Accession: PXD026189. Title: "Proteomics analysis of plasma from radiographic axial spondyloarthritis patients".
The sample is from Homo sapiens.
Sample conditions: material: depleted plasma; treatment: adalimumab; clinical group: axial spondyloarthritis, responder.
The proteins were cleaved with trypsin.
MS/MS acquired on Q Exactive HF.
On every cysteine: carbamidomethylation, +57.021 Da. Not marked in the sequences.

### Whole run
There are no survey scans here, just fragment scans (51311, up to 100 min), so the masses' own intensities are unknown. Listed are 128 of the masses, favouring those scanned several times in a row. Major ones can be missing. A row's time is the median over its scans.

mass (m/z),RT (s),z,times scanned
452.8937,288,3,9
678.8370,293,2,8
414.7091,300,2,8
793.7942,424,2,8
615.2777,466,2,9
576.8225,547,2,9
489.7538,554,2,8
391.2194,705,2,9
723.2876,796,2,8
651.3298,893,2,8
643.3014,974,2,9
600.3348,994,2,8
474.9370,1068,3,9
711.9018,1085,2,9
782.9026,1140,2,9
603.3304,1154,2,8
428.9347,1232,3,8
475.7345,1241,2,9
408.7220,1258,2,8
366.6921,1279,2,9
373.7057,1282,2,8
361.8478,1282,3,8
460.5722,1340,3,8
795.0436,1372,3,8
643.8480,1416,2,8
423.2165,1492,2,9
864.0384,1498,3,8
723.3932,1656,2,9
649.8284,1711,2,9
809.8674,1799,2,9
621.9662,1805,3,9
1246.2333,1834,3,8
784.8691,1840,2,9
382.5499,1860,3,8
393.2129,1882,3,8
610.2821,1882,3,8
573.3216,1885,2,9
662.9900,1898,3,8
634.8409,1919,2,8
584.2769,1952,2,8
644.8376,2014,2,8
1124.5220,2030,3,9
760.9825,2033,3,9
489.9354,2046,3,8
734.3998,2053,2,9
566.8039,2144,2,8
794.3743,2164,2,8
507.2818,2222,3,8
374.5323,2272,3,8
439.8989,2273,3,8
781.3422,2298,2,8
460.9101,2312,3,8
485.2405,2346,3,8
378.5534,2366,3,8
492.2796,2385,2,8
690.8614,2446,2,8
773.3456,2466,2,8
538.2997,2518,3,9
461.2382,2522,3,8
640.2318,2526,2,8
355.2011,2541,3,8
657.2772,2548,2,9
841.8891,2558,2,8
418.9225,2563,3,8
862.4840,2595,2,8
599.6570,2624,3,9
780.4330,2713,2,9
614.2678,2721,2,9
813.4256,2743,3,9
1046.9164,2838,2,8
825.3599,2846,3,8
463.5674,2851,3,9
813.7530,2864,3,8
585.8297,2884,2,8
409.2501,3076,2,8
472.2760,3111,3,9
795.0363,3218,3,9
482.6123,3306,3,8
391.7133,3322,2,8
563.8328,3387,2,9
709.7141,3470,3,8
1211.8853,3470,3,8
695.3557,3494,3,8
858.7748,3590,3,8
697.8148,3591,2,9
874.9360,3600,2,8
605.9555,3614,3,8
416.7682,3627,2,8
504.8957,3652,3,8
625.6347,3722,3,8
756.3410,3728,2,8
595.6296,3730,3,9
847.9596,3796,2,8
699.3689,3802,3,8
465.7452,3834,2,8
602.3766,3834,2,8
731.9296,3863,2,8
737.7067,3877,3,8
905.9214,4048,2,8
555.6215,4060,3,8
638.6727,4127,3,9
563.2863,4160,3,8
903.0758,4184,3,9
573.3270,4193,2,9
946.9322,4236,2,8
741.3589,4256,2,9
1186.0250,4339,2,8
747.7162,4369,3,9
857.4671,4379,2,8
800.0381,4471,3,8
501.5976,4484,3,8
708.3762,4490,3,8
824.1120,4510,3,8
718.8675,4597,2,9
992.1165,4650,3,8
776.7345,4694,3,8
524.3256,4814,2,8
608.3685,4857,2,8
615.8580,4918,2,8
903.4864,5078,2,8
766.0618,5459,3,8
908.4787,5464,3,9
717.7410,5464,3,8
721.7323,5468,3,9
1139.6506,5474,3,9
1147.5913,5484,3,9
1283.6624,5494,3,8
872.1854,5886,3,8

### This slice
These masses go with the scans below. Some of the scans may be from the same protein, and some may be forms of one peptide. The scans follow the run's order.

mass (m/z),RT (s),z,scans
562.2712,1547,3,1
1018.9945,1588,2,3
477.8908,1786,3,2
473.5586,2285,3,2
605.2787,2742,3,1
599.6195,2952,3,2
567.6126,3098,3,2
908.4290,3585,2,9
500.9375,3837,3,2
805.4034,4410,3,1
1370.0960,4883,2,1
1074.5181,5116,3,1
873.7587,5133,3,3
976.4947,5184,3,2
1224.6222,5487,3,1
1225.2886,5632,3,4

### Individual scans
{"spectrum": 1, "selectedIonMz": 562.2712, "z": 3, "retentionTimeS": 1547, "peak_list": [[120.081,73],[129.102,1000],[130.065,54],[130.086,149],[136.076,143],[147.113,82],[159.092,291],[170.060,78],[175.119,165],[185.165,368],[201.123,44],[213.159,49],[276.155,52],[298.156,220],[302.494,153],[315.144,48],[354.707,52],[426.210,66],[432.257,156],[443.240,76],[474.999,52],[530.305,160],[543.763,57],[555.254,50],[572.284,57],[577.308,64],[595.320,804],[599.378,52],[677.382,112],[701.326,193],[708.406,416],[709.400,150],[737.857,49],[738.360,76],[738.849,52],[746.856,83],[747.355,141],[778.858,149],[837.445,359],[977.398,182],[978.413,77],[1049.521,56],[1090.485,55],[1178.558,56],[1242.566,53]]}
What each peak is:
mz,ion
147.113,y1 +K
276.155,y2 +Q[Deamidated]
432.257,y3 +R
595.320,y4 +Y
708.406,y5 +L
354.707,y5 2+
837.445,y6 +E
1242.566,y9 +EEM[Oxidation]
778.858,y11 2+ +WQ
443.240,b3 +KWQ
572.284,b4 +E
701.326,b5 +E
977.398,b7 +M[Oxidation]E
1090.485,b8 +L
129.102,y1-H2O
130.086,y1-NH3
577.308,y4-H2O
1049.521,y8-CH4SO
746.856,y11-CH4SO 2+
298.156,b2-NH3
426.210,b3-NH3
555.254,b4-NH3
315.144,int WQ
136.076,imm Y
159.092,imm W
747.355,y11-CH4SO 2+ isotope
Leading candidate: KWQEEM[Oxidation]ELYRQ[Deamidated]K - 0.99
Protein: Apolipoprotein A-I (APOA1, P02647)

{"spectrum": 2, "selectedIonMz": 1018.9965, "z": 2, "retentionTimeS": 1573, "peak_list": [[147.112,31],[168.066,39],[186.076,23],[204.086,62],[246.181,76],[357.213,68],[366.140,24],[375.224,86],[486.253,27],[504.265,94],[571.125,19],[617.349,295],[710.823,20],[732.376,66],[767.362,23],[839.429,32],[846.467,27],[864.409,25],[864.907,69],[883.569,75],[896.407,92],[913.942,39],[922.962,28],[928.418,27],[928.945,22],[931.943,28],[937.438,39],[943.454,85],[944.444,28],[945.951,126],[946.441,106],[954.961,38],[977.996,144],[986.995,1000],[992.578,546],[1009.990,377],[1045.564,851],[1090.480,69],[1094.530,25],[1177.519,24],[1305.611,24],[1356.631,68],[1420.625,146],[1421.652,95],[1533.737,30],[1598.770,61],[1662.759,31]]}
What each peak is:
mz,ion
147.112,y1 +K
246.181,y2 +V
375.224,y3 +E
504.265,y4 +E
617.349,y5 +L
732.376,y6 +D
1094.530,y9 +M[Oxidation]SK
839.429,y14 2+
943.454,b8
1090.480,b9 +M[Oxidation]
1177.519,b10 +S
1305.611,b11 +K
1420.625,b12 +D
710.823,b12 2+
1533.737,b13 +L
767.362,b13 2+
1662.759,b14 +E
896.407,b15 2+ +E
945.951,b16 2+ +V
357.213,y3-H2O
486.253,y4-H2O
1356.631,b12-CH4SO
1598.770,b14-CH4SO
937.438,b16-NH3 2+
986.995,prec-CH4SO 2+
1009.990,prec-H2O 2+
Leading candidate: ETEGLRQEM[Oxidation]SKDLEEVK - 0.99
Protein: Apolipoprotein A-I (APOA1, P02647)

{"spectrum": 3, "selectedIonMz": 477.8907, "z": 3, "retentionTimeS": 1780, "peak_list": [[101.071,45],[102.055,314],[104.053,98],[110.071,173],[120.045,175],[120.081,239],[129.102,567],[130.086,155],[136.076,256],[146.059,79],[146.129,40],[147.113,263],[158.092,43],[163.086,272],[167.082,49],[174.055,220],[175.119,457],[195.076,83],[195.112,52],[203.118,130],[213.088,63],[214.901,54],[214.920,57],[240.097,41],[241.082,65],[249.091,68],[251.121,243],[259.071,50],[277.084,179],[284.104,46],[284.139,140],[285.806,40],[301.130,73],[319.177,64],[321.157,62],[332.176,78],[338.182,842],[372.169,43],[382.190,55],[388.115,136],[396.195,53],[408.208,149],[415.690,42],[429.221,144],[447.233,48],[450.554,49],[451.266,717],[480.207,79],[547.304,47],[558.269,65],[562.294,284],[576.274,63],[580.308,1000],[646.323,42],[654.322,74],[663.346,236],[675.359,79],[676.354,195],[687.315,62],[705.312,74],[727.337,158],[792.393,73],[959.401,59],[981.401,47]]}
What each peak is:
mz,ion
175.119,y1 +R
338.182,y2 +Y
451.266,y3 +L
580.308,y4 +E
727.337,y5 +M[Oxidation]
319.177,b2 +KW[Trp->Kynurenin]
447.233,b3 +Q
576.274,b4 +E
705.312,b5 +E
981.401,b7 +M[Oxidation]E
158.092,y1-NH3
321.157,y2-NH3
562.294,y4-H2O
663.346,y5-CH4SO
792.393,y6-CH4SO
429.221,b3-H2O
558.269,b4-H2O
687.315,b5-H2O
249.091,int EM[Oxidation]-CO
277.084,int EM[Oxidation]
101.071,imm Q
102.055,imm E
104.053,imm M
136.076,imm Y
Leading candidate: KW[Trp->Kynurenin]QEEM[Oxidation]ELYR - 0.90
Protein: Apolipoprotein A-I (APOA1, P02647)

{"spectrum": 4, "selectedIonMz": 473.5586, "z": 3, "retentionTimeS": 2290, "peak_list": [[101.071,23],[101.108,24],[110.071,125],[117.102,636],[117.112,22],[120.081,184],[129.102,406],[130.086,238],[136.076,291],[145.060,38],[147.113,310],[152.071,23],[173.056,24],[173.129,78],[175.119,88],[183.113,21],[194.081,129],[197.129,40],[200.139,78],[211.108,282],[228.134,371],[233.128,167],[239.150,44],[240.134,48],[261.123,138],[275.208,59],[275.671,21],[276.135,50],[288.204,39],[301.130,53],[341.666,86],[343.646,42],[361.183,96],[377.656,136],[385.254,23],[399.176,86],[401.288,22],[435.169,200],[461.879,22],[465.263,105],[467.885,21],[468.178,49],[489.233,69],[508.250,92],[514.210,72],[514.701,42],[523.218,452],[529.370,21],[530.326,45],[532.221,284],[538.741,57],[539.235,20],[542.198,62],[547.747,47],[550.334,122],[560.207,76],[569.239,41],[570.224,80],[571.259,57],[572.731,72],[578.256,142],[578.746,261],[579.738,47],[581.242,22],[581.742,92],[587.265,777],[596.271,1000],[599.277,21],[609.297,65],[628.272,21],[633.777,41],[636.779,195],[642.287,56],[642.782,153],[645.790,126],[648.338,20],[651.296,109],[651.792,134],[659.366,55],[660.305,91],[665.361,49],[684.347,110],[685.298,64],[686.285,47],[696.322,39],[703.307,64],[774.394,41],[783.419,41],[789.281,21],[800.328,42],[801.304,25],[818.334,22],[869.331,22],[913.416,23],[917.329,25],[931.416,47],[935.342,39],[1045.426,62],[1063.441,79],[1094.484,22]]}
What each peak is:
mz,ion
147.113,y1 +K
275.208,y2 +K
550.334,y4 +FQ
275.671,y4 2+
665.361,y5 +D
818.334,y6 +D[Cation:Ca]
931.416,y7 +L
1094.484,y8 +Y
547.747,y8 2+
596.271,y9 2+ +P
660.305,y10 2+ +Q
228.134,b2 +VQ
869.331,b7
636.779,b10 2+ +FQK
129.102,y1-H2O
130.086,y1-NH3
385.254,y3-H2O
648.338,y5-NH3
800.328,y6-H2O
801.304,y6-NH3
913.416,y7-H2O
538.741,y8-H2O 2+
539.235,y8-NH3 2+
587.265,y9-H2O 2+
651.296,y10-H2O 2+
651.792,y10-NH3 2+
211.108,b2-NH3
628.272,b10-NH3 2+
200.139,a2
467.885,prec-NH3 3+
233.128,int PY-CO
261.123,int PY
276.135,int FQ
789.281,int PYLD[Cation:Ca]DF
101.071,imm Q
101.108,imm K
120.081,imm F
136.076,imm Y
Leading candidate: VQPYLDDFQKK with a calcium ion in place of two protons (+37.947 Da) (unlocalised) - 0.90
Protein: Apolipoprotein A-I (APOA1, P02647)

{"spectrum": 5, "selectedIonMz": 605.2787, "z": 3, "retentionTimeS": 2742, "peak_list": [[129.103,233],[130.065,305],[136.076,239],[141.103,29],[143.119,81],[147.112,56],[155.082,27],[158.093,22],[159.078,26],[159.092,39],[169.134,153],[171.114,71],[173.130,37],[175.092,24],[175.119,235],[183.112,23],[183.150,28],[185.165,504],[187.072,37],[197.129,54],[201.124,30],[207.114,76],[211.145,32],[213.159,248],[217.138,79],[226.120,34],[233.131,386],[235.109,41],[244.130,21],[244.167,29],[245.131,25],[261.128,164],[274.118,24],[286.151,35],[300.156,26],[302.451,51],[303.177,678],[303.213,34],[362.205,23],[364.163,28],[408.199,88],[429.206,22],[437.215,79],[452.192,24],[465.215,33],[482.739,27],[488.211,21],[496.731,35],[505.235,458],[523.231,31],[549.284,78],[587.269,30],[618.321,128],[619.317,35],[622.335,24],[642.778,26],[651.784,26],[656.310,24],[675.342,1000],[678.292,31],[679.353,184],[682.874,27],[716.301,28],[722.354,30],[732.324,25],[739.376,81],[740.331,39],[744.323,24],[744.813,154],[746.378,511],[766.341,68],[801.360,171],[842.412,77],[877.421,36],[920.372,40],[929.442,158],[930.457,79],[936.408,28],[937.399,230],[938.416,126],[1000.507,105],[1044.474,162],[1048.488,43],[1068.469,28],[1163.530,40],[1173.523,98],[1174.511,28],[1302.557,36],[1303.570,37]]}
What each peak is:
mz,ion
175.119,y1 +R
303.177,y2 +Q
505.235,y4 +SD
618.321,y5 +I
675.342,y6 +G
746.378,y7 +A
877.421,y8 +M
1048.488,y10 +GN
1163.530,y11 +N[Deamidated]
261.128,b2 +M[Oxidation]L
408.199,b3 +F
523.231,b4 +D
766.341,b6 +KN[Deamidated]
937.399,b8 +GN
158.093,y1-NH3
286.151,y2-NH3
488.211,y4-NH3
197.129,b2-CH4SO
920.372,b8-NH3
233.131,a2
143.119,int GI-CO
171.114,int GI
173.130,int IS-CO
183.112,int IS-H2O
201.124,int IS
244.130,int DK
Leading candidate: M[Oxidation]LFDKN[Deamidated]GNMAGISDQR - 0.95
Protein: Heparin cofactor 2 (SERPIND1, P05546)

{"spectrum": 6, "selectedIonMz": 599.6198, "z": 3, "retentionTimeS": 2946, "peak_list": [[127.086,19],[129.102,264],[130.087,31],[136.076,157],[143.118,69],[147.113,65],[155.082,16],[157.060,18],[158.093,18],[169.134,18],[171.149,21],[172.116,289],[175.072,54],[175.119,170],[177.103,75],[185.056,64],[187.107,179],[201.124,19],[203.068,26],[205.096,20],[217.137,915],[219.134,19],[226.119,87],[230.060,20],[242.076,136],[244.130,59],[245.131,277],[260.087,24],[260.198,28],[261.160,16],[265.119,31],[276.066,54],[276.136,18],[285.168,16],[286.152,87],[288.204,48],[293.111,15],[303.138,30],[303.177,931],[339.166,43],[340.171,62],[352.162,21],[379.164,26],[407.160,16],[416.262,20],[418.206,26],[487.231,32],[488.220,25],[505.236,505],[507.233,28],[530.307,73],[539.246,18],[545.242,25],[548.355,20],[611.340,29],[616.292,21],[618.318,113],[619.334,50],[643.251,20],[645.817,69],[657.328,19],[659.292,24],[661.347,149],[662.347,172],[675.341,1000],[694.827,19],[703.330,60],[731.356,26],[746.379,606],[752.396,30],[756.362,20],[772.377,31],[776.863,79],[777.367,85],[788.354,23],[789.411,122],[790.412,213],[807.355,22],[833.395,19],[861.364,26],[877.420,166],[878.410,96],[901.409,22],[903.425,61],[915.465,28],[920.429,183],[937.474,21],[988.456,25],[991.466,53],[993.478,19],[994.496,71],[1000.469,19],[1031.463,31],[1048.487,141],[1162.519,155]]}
Against scan 5, the neutral mass is about 16.98 Da lighter. Recurring here: that scan's y1, y2, y4, y5, y6, y7, y8 and y10. Shifted by that mass: that scan's b8 to 920.429.
What each peak is:
mz,ion
175.119,y1 +R
303.177,y2 +Q
418.206,y3 +D
505.236,y4 +S
618.318,y5 +I
675.341,y6 +G
746.379,y7 +A
877.420,y8 +M
991.466,y9 +N
1048.487,y10 +G
1162.519,y11 +N
645.817,y12 2+ +K
703.330,y13 2+ +D
776.863,y14 2+ +F
833.395,y15 2+ +L
245.131,b2 +ML
507.233,b4 +FD
920.429,b8
158.093,y1-NH3
285.168,y2-H2O
286.152,y2-NH3
487.231,y4-H2O
657.328,y6-H2O
1031.463,y10-NH3
731.356,b6-H2O
217.137,a2
201.124,int IS
244.130,int DK
261.160,int LF
777.367,y14 2+ isotope
Leading candidate: MLFDKNGNMAGISDQR - 0.99
Protein: Heparin cofactor 2 (SERPIND1, P05546)
Probable co-eluting peptide: DSGFQMNQLR (2+), giving b2 203.068, b3 260.087, y2 288.204, y3 416.262, y4 530.307, y5 661.347

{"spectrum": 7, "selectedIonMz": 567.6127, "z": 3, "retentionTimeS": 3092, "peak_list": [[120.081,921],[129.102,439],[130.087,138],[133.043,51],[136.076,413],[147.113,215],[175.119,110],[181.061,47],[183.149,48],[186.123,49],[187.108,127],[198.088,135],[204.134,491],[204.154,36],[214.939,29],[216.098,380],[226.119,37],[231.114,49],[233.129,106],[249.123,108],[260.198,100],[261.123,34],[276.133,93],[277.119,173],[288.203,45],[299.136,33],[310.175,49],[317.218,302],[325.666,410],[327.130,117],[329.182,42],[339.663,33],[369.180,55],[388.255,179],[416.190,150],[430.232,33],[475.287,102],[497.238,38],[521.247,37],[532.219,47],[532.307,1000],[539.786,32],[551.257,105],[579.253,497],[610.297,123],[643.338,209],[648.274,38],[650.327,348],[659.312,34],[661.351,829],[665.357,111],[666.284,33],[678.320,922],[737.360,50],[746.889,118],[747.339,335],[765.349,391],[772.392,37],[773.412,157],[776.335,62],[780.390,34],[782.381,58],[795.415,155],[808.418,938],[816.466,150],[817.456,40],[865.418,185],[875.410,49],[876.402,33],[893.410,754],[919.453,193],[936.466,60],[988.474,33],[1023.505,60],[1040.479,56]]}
What each peak is:
mz,ion
147.113,y1 +K
204.134,y2 +G
317.218,y3 +L
388.255,y4 +A
475.287,y5 +S
532.307,y6 +G
661.351,y7 +E
808.418,y8 +F
1023.505,y10 +SQ
416.190,b4
579.253,b5 +Y
678.320,b6 +V
339.663,b6 2+
765.349,b7 +S
893.410,b8 +Q
1040.479,b9 +F
129.102,y1-H2O
130.087,y1-NH3
186.123,y2-H2O
187.108,y2-NH3
643.338,y7-H2O
919.453,y9-NH3
747.339,b7-H2O
551.257,a5
650.327,a6
737.360,a7
865.418,a8
198.088,int SQ-H2O
216.098,int SQ
249.123,int FE-CO
276.133,int QF
277.119,int FE
329.182,int GSAL
120.081,imm F
136.076,imm Y
Leading candidate: SGRDYVSQFEGSALGK - 0.99
Protein: Apolipoprotein A-I (APOA1, P02647)

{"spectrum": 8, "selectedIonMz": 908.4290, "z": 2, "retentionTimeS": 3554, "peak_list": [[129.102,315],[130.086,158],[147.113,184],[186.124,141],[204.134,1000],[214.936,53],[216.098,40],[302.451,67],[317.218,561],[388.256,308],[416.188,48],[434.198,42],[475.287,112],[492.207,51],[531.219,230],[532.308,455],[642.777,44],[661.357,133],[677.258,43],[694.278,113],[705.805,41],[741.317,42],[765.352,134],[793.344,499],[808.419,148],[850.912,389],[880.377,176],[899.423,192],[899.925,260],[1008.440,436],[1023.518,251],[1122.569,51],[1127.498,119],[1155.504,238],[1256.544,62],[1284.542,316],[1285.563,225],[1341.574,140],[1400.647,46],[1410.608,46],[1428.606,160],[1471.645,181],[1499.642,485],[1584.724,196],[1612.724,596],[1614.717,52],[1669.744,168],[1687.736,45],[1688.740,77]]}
Relative to scan 7, the neutral mass is about 115.03 Da heavier. The peaks in common include that scan's y2, y3, y4, y5, y6, y7, y8 and y10. Shifted by that mass: scan 7's b4 to 531.219 (b5 here), b5 to 694.278 (b6 here), b6 to 793.344 (b7 here), b7 to 880.377 (b8 here), b8 to 1008.440 (b9 here).
What each peak is:
mz,ion
147.113,y1 +K
204.134,y2 +G
317.218,y3 +L
388.256,y4 +A
475.287,y5 +S
532.308,y6 +G
661.357,y7 +E
808.419,y8 +F
1023.518,y10 +SQ
1122.569,y11 +V
850.912,y16 2+
416.188,b4
531.219,b5 +D
694.278,b6 +Y
793.344,b7 +V
880.377,b8 +S
1008.440,b9 +Q
1155.504,b10 +F
1284.542,b11 +E
642.777,b11 2+
1341.574,b12 +G
1428.606,b13 +S
1499.642,b14 +A
1612.724,b15 +L
1669.744,b16 +G
129.102,y1-H2O
130.086,y1-NH3
186.124,y2-H2O
677.258,b6-NH3
705.805,b13-H2O 2+
741.317,b14-H2O 2+
765.352,a7
1471.645,a14
1584.724,a15
899.423,prec-H2O 2+
216.098,int SQ
492.207,int SQFE
899.925,prec-H2O 2+ isotope
Leading candidate: DSGRDYVSQFEGSALGK - 0.99
Protein: Apolipoprotein A-I (APOA1, P02647)

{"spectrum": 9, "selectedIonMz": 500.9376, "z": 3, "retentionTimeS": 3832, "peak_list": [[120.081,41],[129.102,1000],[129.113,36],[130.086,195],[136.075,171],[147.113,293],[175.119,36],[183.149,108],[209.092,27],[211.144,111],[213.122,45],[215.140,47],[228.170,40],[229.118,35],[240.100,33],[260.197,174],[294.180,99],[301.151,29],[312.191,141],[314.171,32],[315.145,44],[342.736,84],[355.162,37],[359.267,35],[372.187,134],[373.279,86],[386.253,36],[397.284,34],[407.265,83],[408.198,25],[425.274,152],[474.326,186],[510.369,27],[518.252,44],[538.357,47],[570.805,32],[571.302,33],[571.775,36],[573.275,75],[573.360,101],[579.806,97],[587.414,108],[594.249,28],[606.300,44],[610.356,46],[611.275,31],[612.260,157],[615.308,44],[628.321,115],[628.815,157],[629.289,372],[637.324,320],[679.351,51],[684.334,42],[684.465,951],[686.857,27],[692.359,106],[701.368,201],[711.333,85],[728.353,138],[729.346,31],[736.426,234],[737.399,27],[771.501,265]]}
What each peak is:
mz,ion
147.113,y1 +K
260.197,y2 +L
359.267,y3 +V
573.360,y5 +VD
736.426,y6 +Y
637.324,y11 2+
701.368,y12 2+ +K
228.170,b2 +VK
571.775,b10 2+
129.102,y1-H2O
130.086,y1-NH3
628.321,y11-H2O 2+
628.815,y11-NH3 2+
692.359,y12-H2O 2+
211.144,b2-NH3
314.171,int VDV
136.075,imm Y
Leading candidate: VKDLATVYVDVLK with a calcium ion in place of two protons (+37.947 Da) (unlocalised) - 0.90
Protein: Apolipoprotein A-I (APOA1, P02647)

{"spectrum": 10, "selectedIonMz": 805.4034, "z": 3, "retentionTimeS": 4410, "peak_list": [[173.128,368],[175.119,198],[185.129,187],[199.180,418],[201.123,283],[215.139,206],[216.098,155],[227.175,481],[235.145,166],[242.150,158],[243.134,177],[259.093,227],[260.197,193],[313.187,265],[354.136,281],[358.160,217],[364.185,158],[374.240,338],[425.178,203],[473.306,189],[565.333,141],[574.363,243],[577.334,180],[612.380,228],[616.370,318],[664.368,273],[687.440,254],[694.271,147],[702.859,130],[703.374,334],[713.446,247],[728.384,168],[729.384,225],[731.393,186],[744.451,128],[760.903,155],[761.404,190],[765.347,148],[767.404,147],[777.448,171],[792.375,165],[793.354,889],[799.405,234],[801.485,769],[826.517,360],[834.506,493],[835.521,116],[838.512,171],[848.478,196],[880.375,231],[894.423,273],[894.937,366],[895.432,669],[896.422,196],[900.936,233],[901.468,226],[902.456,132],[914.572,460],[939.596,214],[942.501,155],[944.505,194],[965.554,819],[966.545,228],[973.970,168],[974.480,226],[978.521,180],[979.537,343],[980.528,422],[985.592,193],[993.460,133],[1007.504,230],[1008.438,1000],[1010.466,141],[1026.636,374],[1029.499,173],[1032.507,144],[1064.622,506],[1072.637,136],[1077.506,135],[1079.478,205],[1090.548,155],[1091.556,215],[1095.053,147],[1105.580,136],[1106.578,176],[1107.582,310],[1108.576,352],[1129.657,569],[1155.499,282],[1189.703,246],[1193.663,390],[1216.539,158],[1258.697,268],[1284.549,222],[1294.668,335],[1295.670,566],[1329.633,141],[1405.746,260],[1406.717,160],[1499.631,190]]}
What each peak is:
mz,ion
260.197,y2 +LK
374.240,y3 +N
616.370,y5 +Q[Deamidated]L
744.451,y6 +K
801.485,y7 +G
914.572,y8 +L
985.592,y9 +A
1072.637,y10 +S
1129.657,y11 +G
565.333,y11 2+
1258.697,y12 +E
1405.746,y13 +F
767.404,y14 2+ +Q
694.271,b6
793.354,b7 +V
880.375,b8 +S
1008.438,b9 +Q
1155.499,b10 +F
1284.549,b11 +E
1499.631,b14 +GSA
1077.506,b20 2+
765.347,a7
799.405,prec-NH3 3+
216.098,int GSA
242.150,int ALG
Leading candidate: DSGRDYVSQFEGSALGKQ[Deamidated]LNLK with an M+1 precursor - 0.90
Protein: Apolipoprotein A-I (APOA1, P02647)

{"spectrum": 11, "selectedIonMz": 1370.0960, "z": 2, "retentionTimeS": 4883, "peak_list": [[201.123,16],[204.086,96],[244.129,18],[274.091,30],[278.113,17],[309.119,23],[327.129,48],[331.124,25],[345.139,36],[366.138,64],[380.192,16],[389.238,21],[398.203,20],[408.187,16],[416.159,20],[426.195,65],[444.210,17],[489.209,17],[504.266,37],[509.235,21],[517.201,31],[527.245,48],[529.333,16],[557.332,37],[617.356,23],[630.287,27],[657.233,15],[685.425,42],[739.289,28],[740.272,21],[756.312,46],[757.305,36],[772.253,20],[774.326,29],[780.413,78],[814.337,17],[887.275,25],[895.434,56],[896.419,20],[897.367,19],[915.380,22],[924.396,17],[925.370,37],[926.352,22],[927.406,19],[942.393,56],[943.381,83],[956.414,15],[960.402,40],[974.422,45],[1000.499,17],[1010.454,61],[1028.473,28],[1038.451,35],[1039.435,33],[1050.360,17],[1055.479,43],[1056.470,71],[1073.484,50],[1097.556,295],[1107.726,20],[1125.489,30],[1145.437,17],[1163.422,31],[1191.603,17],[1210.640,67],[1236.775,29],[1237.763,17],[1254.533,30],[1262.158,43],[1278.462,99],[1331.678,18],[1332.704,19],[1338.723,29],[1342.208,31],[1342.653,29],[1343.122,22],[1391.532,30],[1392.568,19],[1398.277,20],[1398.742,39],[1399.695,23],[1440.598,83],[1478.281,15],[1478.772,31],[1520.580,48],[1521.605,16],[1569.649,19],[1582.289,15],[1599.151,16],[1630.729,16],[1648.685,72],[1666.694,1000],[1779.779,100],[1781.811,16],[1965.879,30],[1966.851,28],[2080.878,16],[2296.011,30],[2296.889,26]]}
What each peak is:
mz,ion
389.238,y3 +LEK
504.266,y4 +D
617.356,y5 +L
780.413,y6 +Y
895.434,y7 +D
1010.454,y8 +D
1125.489,y9 +D
1254.533,y10 +E
1440.598,y12 +GE
1569.649,y13 +E
1666.694,y14 +P
1779.779,y15 +I
1965.879,y16 +W
2080.878,y17 +D
345.139,b3 +ENT
444.210,b4 +V
774.326,b7 +TND
960.402,b8 +W
1073.484,b9 +I
1648.685,y14-H2O
974.422,y16-H2O 2+
327.129,b3-H2O
426.195,b4-H2O
527.245,b5-H2O
756.312,b7-H2O
757.305,b7-NH3
942.393,b8-H2O
943.381,b8-NH3
1055.479,b9-H2O
1056.470,b9-NH3
201.123,int TV
331.124,int TND
416.159,int NDW
517.201,int TNDW
657.233,int PEGEED
Leading candidate: ENTVTNDWIPEGEEDDDYLDLEK - 0.99
Protein: Heparin cofactor 2 (SERPIND1, P05546)

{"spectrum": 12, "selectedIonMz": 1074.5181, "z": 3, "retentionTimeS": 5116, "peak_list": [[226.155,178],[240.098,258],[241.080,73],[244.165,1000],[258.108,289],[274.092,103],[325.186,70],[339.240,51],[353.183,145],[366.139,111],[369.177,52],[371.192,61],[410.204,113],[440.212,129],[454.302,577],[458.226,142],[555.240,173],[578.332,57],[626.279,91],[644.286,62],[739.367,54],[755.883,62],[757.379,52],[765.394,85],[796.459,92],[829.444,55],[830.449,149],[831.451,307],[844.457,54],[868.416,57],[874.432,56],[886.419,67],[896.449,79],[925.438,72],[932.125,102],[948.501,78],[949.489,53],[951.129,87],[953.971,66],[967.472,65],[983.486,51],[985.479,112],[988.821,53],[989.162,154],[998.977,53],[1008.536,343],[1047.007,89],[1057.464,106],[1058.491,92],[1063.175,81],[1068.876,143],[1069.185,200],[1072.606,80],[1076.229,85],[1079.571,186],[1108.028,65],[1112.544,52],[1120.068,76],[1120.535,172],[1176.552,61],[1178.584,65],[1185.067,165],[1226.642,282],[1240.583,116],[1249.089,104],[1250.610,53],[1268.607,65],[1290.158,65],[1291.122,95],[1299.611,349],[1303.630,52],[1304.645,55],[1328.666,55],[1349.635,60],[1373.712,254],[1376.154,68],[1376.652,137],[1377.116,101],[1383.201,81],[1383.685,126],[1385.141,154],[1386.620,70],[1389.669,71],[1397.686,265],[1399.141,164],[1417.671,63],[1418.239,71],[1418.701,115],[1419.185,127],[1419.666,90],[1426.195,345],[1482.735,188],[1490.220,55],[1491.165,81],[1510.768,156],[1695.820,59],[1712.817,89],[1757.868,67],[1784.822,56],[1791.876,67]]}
What each peak is:
mz,ion
948.501,y8
1178.584,y10 +TE
1791.876,y15
896.449,y15 2+
953.971,y16 2+ +D
1047.007,y17 2+ +W
1120.535,y18 2+ +F
1185.067,y19 2+ +E
1249.089,y20 2+ +Q
1299.611,y21 2+ +T
1397.686,y23 2+ +PV
1426.195,y24 2+ +G
951.129,y24 3+
1482.735,y25 2+ +L
988.821,y25 3+
258.108,b2 +EQ
371.192,b3 +L
874.432,y7-NH3
1418.701,y12-NH3
1176.552,y19-NH3 2+
1240.583,y20-NH3 2+
1291.122,y21-NH3 2+
1417.671,y24-NH3 2+
240.098,b2-H2O
241.080,b2-NH3
353.183,b3-H2O
410.204,b4-H2O
1112.544,b10-NH3
458.226,int VTQE
989.162,y25 3+ isotope
Leading candidate: EQLGPVTQEFWDNLEKETEGLRQEMSK - 0.90
Protein: Apolipoprotein A-I (APOA1, P02647)

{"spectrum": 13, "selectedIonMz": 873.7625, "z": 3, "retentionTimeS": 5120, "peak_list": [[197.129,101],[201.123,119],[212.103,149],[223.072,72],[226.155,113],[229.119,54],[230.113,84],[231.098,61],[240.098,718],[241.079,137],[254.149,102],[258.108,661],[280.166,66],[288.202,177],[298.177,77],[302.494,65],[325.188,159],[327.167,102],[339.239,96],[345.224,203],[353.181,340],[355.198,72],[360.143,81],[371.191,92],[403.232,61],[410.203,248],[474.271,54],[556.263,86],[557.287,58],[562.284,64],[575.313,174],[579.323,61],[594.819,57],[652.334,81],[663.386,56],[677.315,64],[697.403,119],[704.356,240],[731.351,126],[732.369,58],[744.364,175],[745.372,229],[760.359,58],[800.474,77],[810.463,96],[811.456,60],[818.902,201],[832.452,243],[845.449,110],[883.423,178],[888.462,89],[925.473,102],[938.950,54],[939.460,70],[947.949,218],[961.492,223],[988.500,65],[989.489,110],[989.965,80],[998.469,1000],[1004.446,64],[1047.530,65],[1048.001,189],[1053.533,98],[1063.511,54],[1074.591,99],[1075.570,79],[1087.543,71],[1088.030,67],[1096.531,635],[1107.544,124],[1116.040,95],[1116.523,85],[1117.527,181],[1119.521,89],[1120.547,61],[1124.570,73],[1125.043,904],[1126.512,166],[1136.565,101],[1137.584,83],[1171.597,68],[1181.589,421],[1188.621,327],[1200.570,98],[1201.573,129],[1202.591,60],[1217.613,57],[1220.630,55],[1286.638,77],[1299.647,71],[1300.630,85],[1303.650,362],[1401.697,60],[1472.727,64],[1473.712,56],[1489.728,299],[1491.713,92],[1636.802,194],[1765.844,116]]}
Relative to scan 12, the neutral mass is about 602.27 Da lighter. Shared peaks include scan 12's b2 and b3. Moved by the same mass, divided by the ion's charge: that scan's y20 2+ to 947.949 (y15 2+ here), y21 2+ to 998.469 (y16 2+ here), y23 2+ to 1096.531 (y18 2+ here), y24 2+ to 1125.043 (y19 2+ here), y25 2+ to 1181.589 (y20 2+ here).
What each peak is:
mz,ion
288.202,y2 +LR
345.224,y3 +G
474.271,y4 +E
575.313,y5 +T
704.356,y6 +E
832.452,y7 +K
961.492,y8 +E
1074.591,y9 +L
1188.621,y10 +N
594.819,y10 2+
1303.650,y11 +D
652.334,y11 2+
1489.728,y12 +W
745.372,y12 2+
1636.802,y13 +F
818.902,y13 2+
1765.844,y14 +E
883.423,y14 2+
947.949,y15 2+ +Q[Deamidated]
998.469,y16 2+ +T
1048.001,y17 2+ +V
1096.531,y18 2+ +P
1125.043,y19 2+ +G
1181.589,y20 2+ +L
258.108,b2 +EQ
371.191,b3 +L
1171.597,y10-NH3
1286.638,y11-NH3
1472.727,y12-NH3
938.950,y15-H2O 2+
989.965,y16-NH3 2+
1087.543,y18-H2O 2+
1088.030,y18-NH3 2+
1116.040,y19-H2O 2+
1116.523,y19-NH3 2+
240.098,b2-H2O
241.079,b2-NH3
353.181,b3-H2O
410.203,b4-H2O
230.113,a2
197.129,int PV
201.123,int VT
231.098,int TQ[Deamidated]
254.149,int GPV
280.166,int PVT-H2O
298.177,int PVT
355.198,int GPVT
360.143,int TQ[Deamidated]E
556.263,int PVTQ[Deamidated]E
939.460,y15-H2O 2+ isotope
Leading candidate: EQLGPVTQ[Deamidated]EFWDNLEKETEGLR - 0.99
Protein: Apolipoprotein A-I (APOA1, P02647)

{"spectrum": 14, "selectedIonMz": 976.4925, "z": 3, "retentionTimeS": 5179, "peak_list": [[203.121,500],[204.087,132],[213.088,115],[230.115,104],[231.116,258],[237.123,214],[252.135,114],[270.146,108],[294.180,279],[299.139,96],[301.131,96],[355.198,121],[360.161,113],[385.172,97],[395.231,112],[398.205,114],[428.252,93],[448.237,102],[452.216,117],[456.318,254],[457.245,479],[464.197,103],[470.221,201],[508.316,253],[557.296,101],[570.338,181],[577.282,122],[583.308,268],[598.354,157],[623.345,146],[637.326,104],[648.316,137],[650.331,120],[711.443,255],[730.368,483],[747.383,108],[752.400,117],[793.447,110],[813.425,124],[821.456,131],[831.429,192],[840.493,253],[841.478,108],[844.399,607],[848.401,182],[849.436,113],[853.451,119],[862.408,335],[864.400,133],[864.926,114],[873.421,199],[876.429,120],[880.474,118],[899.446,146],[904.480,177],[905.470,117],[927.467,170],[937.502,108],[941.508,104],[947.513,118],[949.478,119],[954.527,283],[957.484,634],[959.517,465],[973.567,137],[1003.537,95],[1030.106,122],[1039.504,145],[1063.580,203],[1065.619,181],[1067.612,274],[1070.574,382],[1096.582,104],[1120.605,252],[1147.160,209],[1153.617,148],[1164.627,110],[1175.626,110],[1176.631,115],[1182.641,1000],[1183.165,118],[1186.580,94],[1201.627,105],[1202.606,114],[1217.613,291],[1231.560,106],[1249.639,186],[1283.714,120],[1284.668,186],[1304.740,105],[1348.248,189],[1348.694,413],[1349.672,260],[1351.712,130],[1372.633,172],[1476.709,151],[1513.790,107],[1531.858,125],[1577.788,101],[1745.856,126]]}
What each peak is:
mz,ion
294.180,y2 +FK
457.245,y3 +Y
570.338,y4 +I
730.368,y5 +C
844.399,y6 +N
957.484,y7 +L
1070.574,y8 +I
1217.613,y9 +M[Oxidation]
1476.709,y11 +QM
1745.856,y14 +PAT
873.421,y14 2+
598.354,b6
711.443,b7 +L
840.493,b8 +E
954.527,b9 +N
1067.612,b10 +I
1182.641,b11 +D
1153.617,y9-CH4SO
864.926,y14-NH3 2+
937.502,b9-NH3
1164.627,b11-H2O
583.308,b11-NH3 2+
252.135,int PAT-H2O
270.146,int PAT
385.172,int DPAT
398.205,int PATQ
428.252,int IKDA
Leading candidate: GLIKDALENIDPATQMM[Oxidation]ILNCIYFK - 0.80 / GLIKDALENIDPATQM[Oxidation]MILNCIYFK - 0.20
The peaks do not settle the modification site.
Protein: Heparin cofactor 2 (SERPIND1, P05546)

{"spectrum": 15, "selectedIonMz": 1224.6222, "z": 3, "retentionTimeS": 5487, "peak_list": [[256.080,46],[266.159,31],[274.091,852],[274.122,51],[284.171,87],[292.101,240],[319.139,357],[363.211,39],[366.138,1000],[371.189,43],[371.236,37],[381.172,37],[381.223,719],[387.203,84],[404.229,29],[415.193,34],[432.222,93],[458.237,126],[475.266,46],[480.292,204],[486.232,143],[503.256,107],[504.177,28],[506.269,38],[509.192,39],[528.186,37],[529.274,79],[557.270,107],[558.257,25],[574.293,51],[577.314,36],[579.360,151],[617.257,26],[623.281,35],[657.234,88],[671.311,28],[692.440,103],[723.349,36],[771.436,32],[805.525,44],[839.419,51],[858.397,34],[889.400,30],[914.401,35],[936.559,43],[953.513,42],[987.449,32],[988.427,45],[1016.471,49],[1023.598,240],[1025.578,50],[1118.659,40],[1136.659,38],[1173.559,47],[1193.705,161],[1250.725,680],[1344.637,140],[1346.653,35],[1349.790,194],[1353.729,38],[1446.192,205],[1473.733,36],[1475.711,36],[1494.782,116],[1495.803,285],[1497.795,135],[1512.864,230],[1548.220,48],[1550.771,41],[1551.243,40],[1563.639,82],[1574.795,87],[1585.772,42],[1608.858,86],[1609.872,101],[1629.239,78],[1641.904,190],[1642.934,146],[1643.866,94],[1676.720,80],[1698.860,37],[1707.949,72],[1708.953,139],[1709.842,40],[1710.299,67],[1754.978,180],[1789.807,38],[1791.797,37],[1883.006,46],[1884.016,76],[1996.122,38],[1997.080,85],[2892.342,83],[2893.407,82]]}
What each peak is:
mz,ion
284.171,y2 +HK
381.223,y3 +P
480.292,y4 +V
579.360,y5 +V
692.440,y6 +I
805.525,y7 +L
936.559,y8 +M
1023.598,y9 +S
1193.705,y11 +GI
1250.725,y12 +G
1349.790,y13 +V
1512.864,y14 +Y
1641.904,y15 +E
1754.978,y16 +L
1996.122,y18 +LQ
319.139,b3 +GNF
432.222,b4 +L
503.256,b5 +A
574.293,b6 +A
1173.559,b11
1563.639,b14 +DCD
1676.720,b15 +I
1789.807,b16 +L
266.159,y2-H2O
363.211,y3-H2O
1118.659,y10-H2O
415.193,b4-NH3
486.232,b5-NH3
557.270,b6-NH3
671.311,b7-NH3
914.401,b9-NH3
404.229,a4
475.266,a5
371.189,int QEL
504.177,int LDCD
Leading candidate: GNFLAANDQELDCDILQLEYVGGISMLIVVPHK - 0.99
Protein: Heparin cofactor 2 (SERPIND1, P05546)

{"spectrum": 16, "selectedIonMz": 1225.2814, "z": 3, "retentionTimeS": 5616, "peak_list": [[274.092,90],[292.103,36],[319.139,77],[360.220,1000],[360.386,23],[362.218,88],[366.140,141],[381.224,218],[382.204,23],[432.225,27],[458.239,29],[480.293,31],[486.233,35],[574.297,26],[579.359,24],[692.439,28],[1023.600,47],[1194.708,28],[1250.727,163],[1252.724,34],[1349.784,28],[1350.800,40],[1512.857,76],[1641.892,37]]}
What each peak is:
mz,ion
381.224,y3 +PHK
480.293,y4 +V
579.359,y5 +V
692.439,y6 +I
1023.600,y9 +SML
1250.727,y12 +GGI
1349.784,y13 +V
1512.857,y14 +Y
1641.892,y15 +E
319.139,b3 +GNF
432.225,b4 +L
574.297,b6 +AA
486.233,b5-NH3
Leading candidate: GNFLAAN[Deamidated]DQELDCDILQLEYVGGISMLIVVPHK with an M+1 precursor - 0.65 / GNFLAANDQ[Deamidated]ELDCDILQLEYVGGISMLIVVPHK with an M+1 precursor - 0.20
Protein: Heparin cofactor 2 (SERPIND1, P05546)

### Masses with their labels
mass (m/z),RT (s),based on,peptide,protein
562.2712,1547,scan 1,KWQEEM[Oxidation]ELYRQ[Deamidated]K,APOA1
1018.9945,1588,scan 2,ETEGLRQEM[Oxidation]SKDLEEVK,APOA1
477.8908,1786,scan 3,KW[Trp->Kynurenin]QEEM[Oxidation]ELYR,APOA1
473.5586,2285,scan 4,"VQPYLDDFQKK plus a calcium ion in place of two protons (+37.947 Da), site not determined",APOA1
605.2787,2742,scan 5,M[Oxidation]LFDKN[Deamidated]GNMAGISDQR,SERPIND1
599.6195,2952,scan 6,MLFDKNGNMAGISDQR,SERPIND1
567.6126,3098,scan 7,SGRDYVSQFEGSALGK,APOA1
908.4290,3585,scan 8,DSGRDYVSQFEGSALGK,APOA1
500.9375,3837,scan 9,VKDLATVYVDVLK + a calcium ion in place of two protons (+37.947 Da) (site open),APOA1
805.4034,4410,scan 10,DSGRDYVSQFEGSALGKQ[Deamidated]LNLK with an M+1 precursor,APOA1
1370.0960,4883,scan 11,ENTVTNDWIPEGEEDDDYLDLEK,SERPIND1
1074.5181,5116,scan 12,EQLGPVTQEFWDNLEKETEGLRQEMSK,APOA1
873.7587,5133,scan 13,EQLGPVTQ[Deamidated]EFWDNLEKETEGLR,APOA1
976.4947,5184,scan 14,GLIKDALENIDPATQMM[Oxidation]ILNCIYFK (site uncertain),SERPIND1
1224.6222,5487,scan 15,GNFLAANDQELDCDILQLEYVGGISMLIVVPHK,SERPIND1
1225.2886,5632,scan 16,GNFLAAN[Deamidated]DQELDCDILQLEYVGGISMLIVVPHK with an M+1 precursor (uncertain),SERPIND1

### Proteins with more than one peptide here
- Scans 1, 2, 3, 4, 7, 8, 9, 10, 12 and 13: 10 peptides of Apolipoprotein A-I (APOA1, P02647). These scans cover residues 35-69, 86-118 and 121-142 of its 267 residues.
- Scans 5, 6, 11, 14, 15 and 16: 4 peptides of Heparin cofactor 2 (SERPIND1, P05546). These scans cover residues 62-84, 272-296, 330-362 and 416-431 of its 499 residues.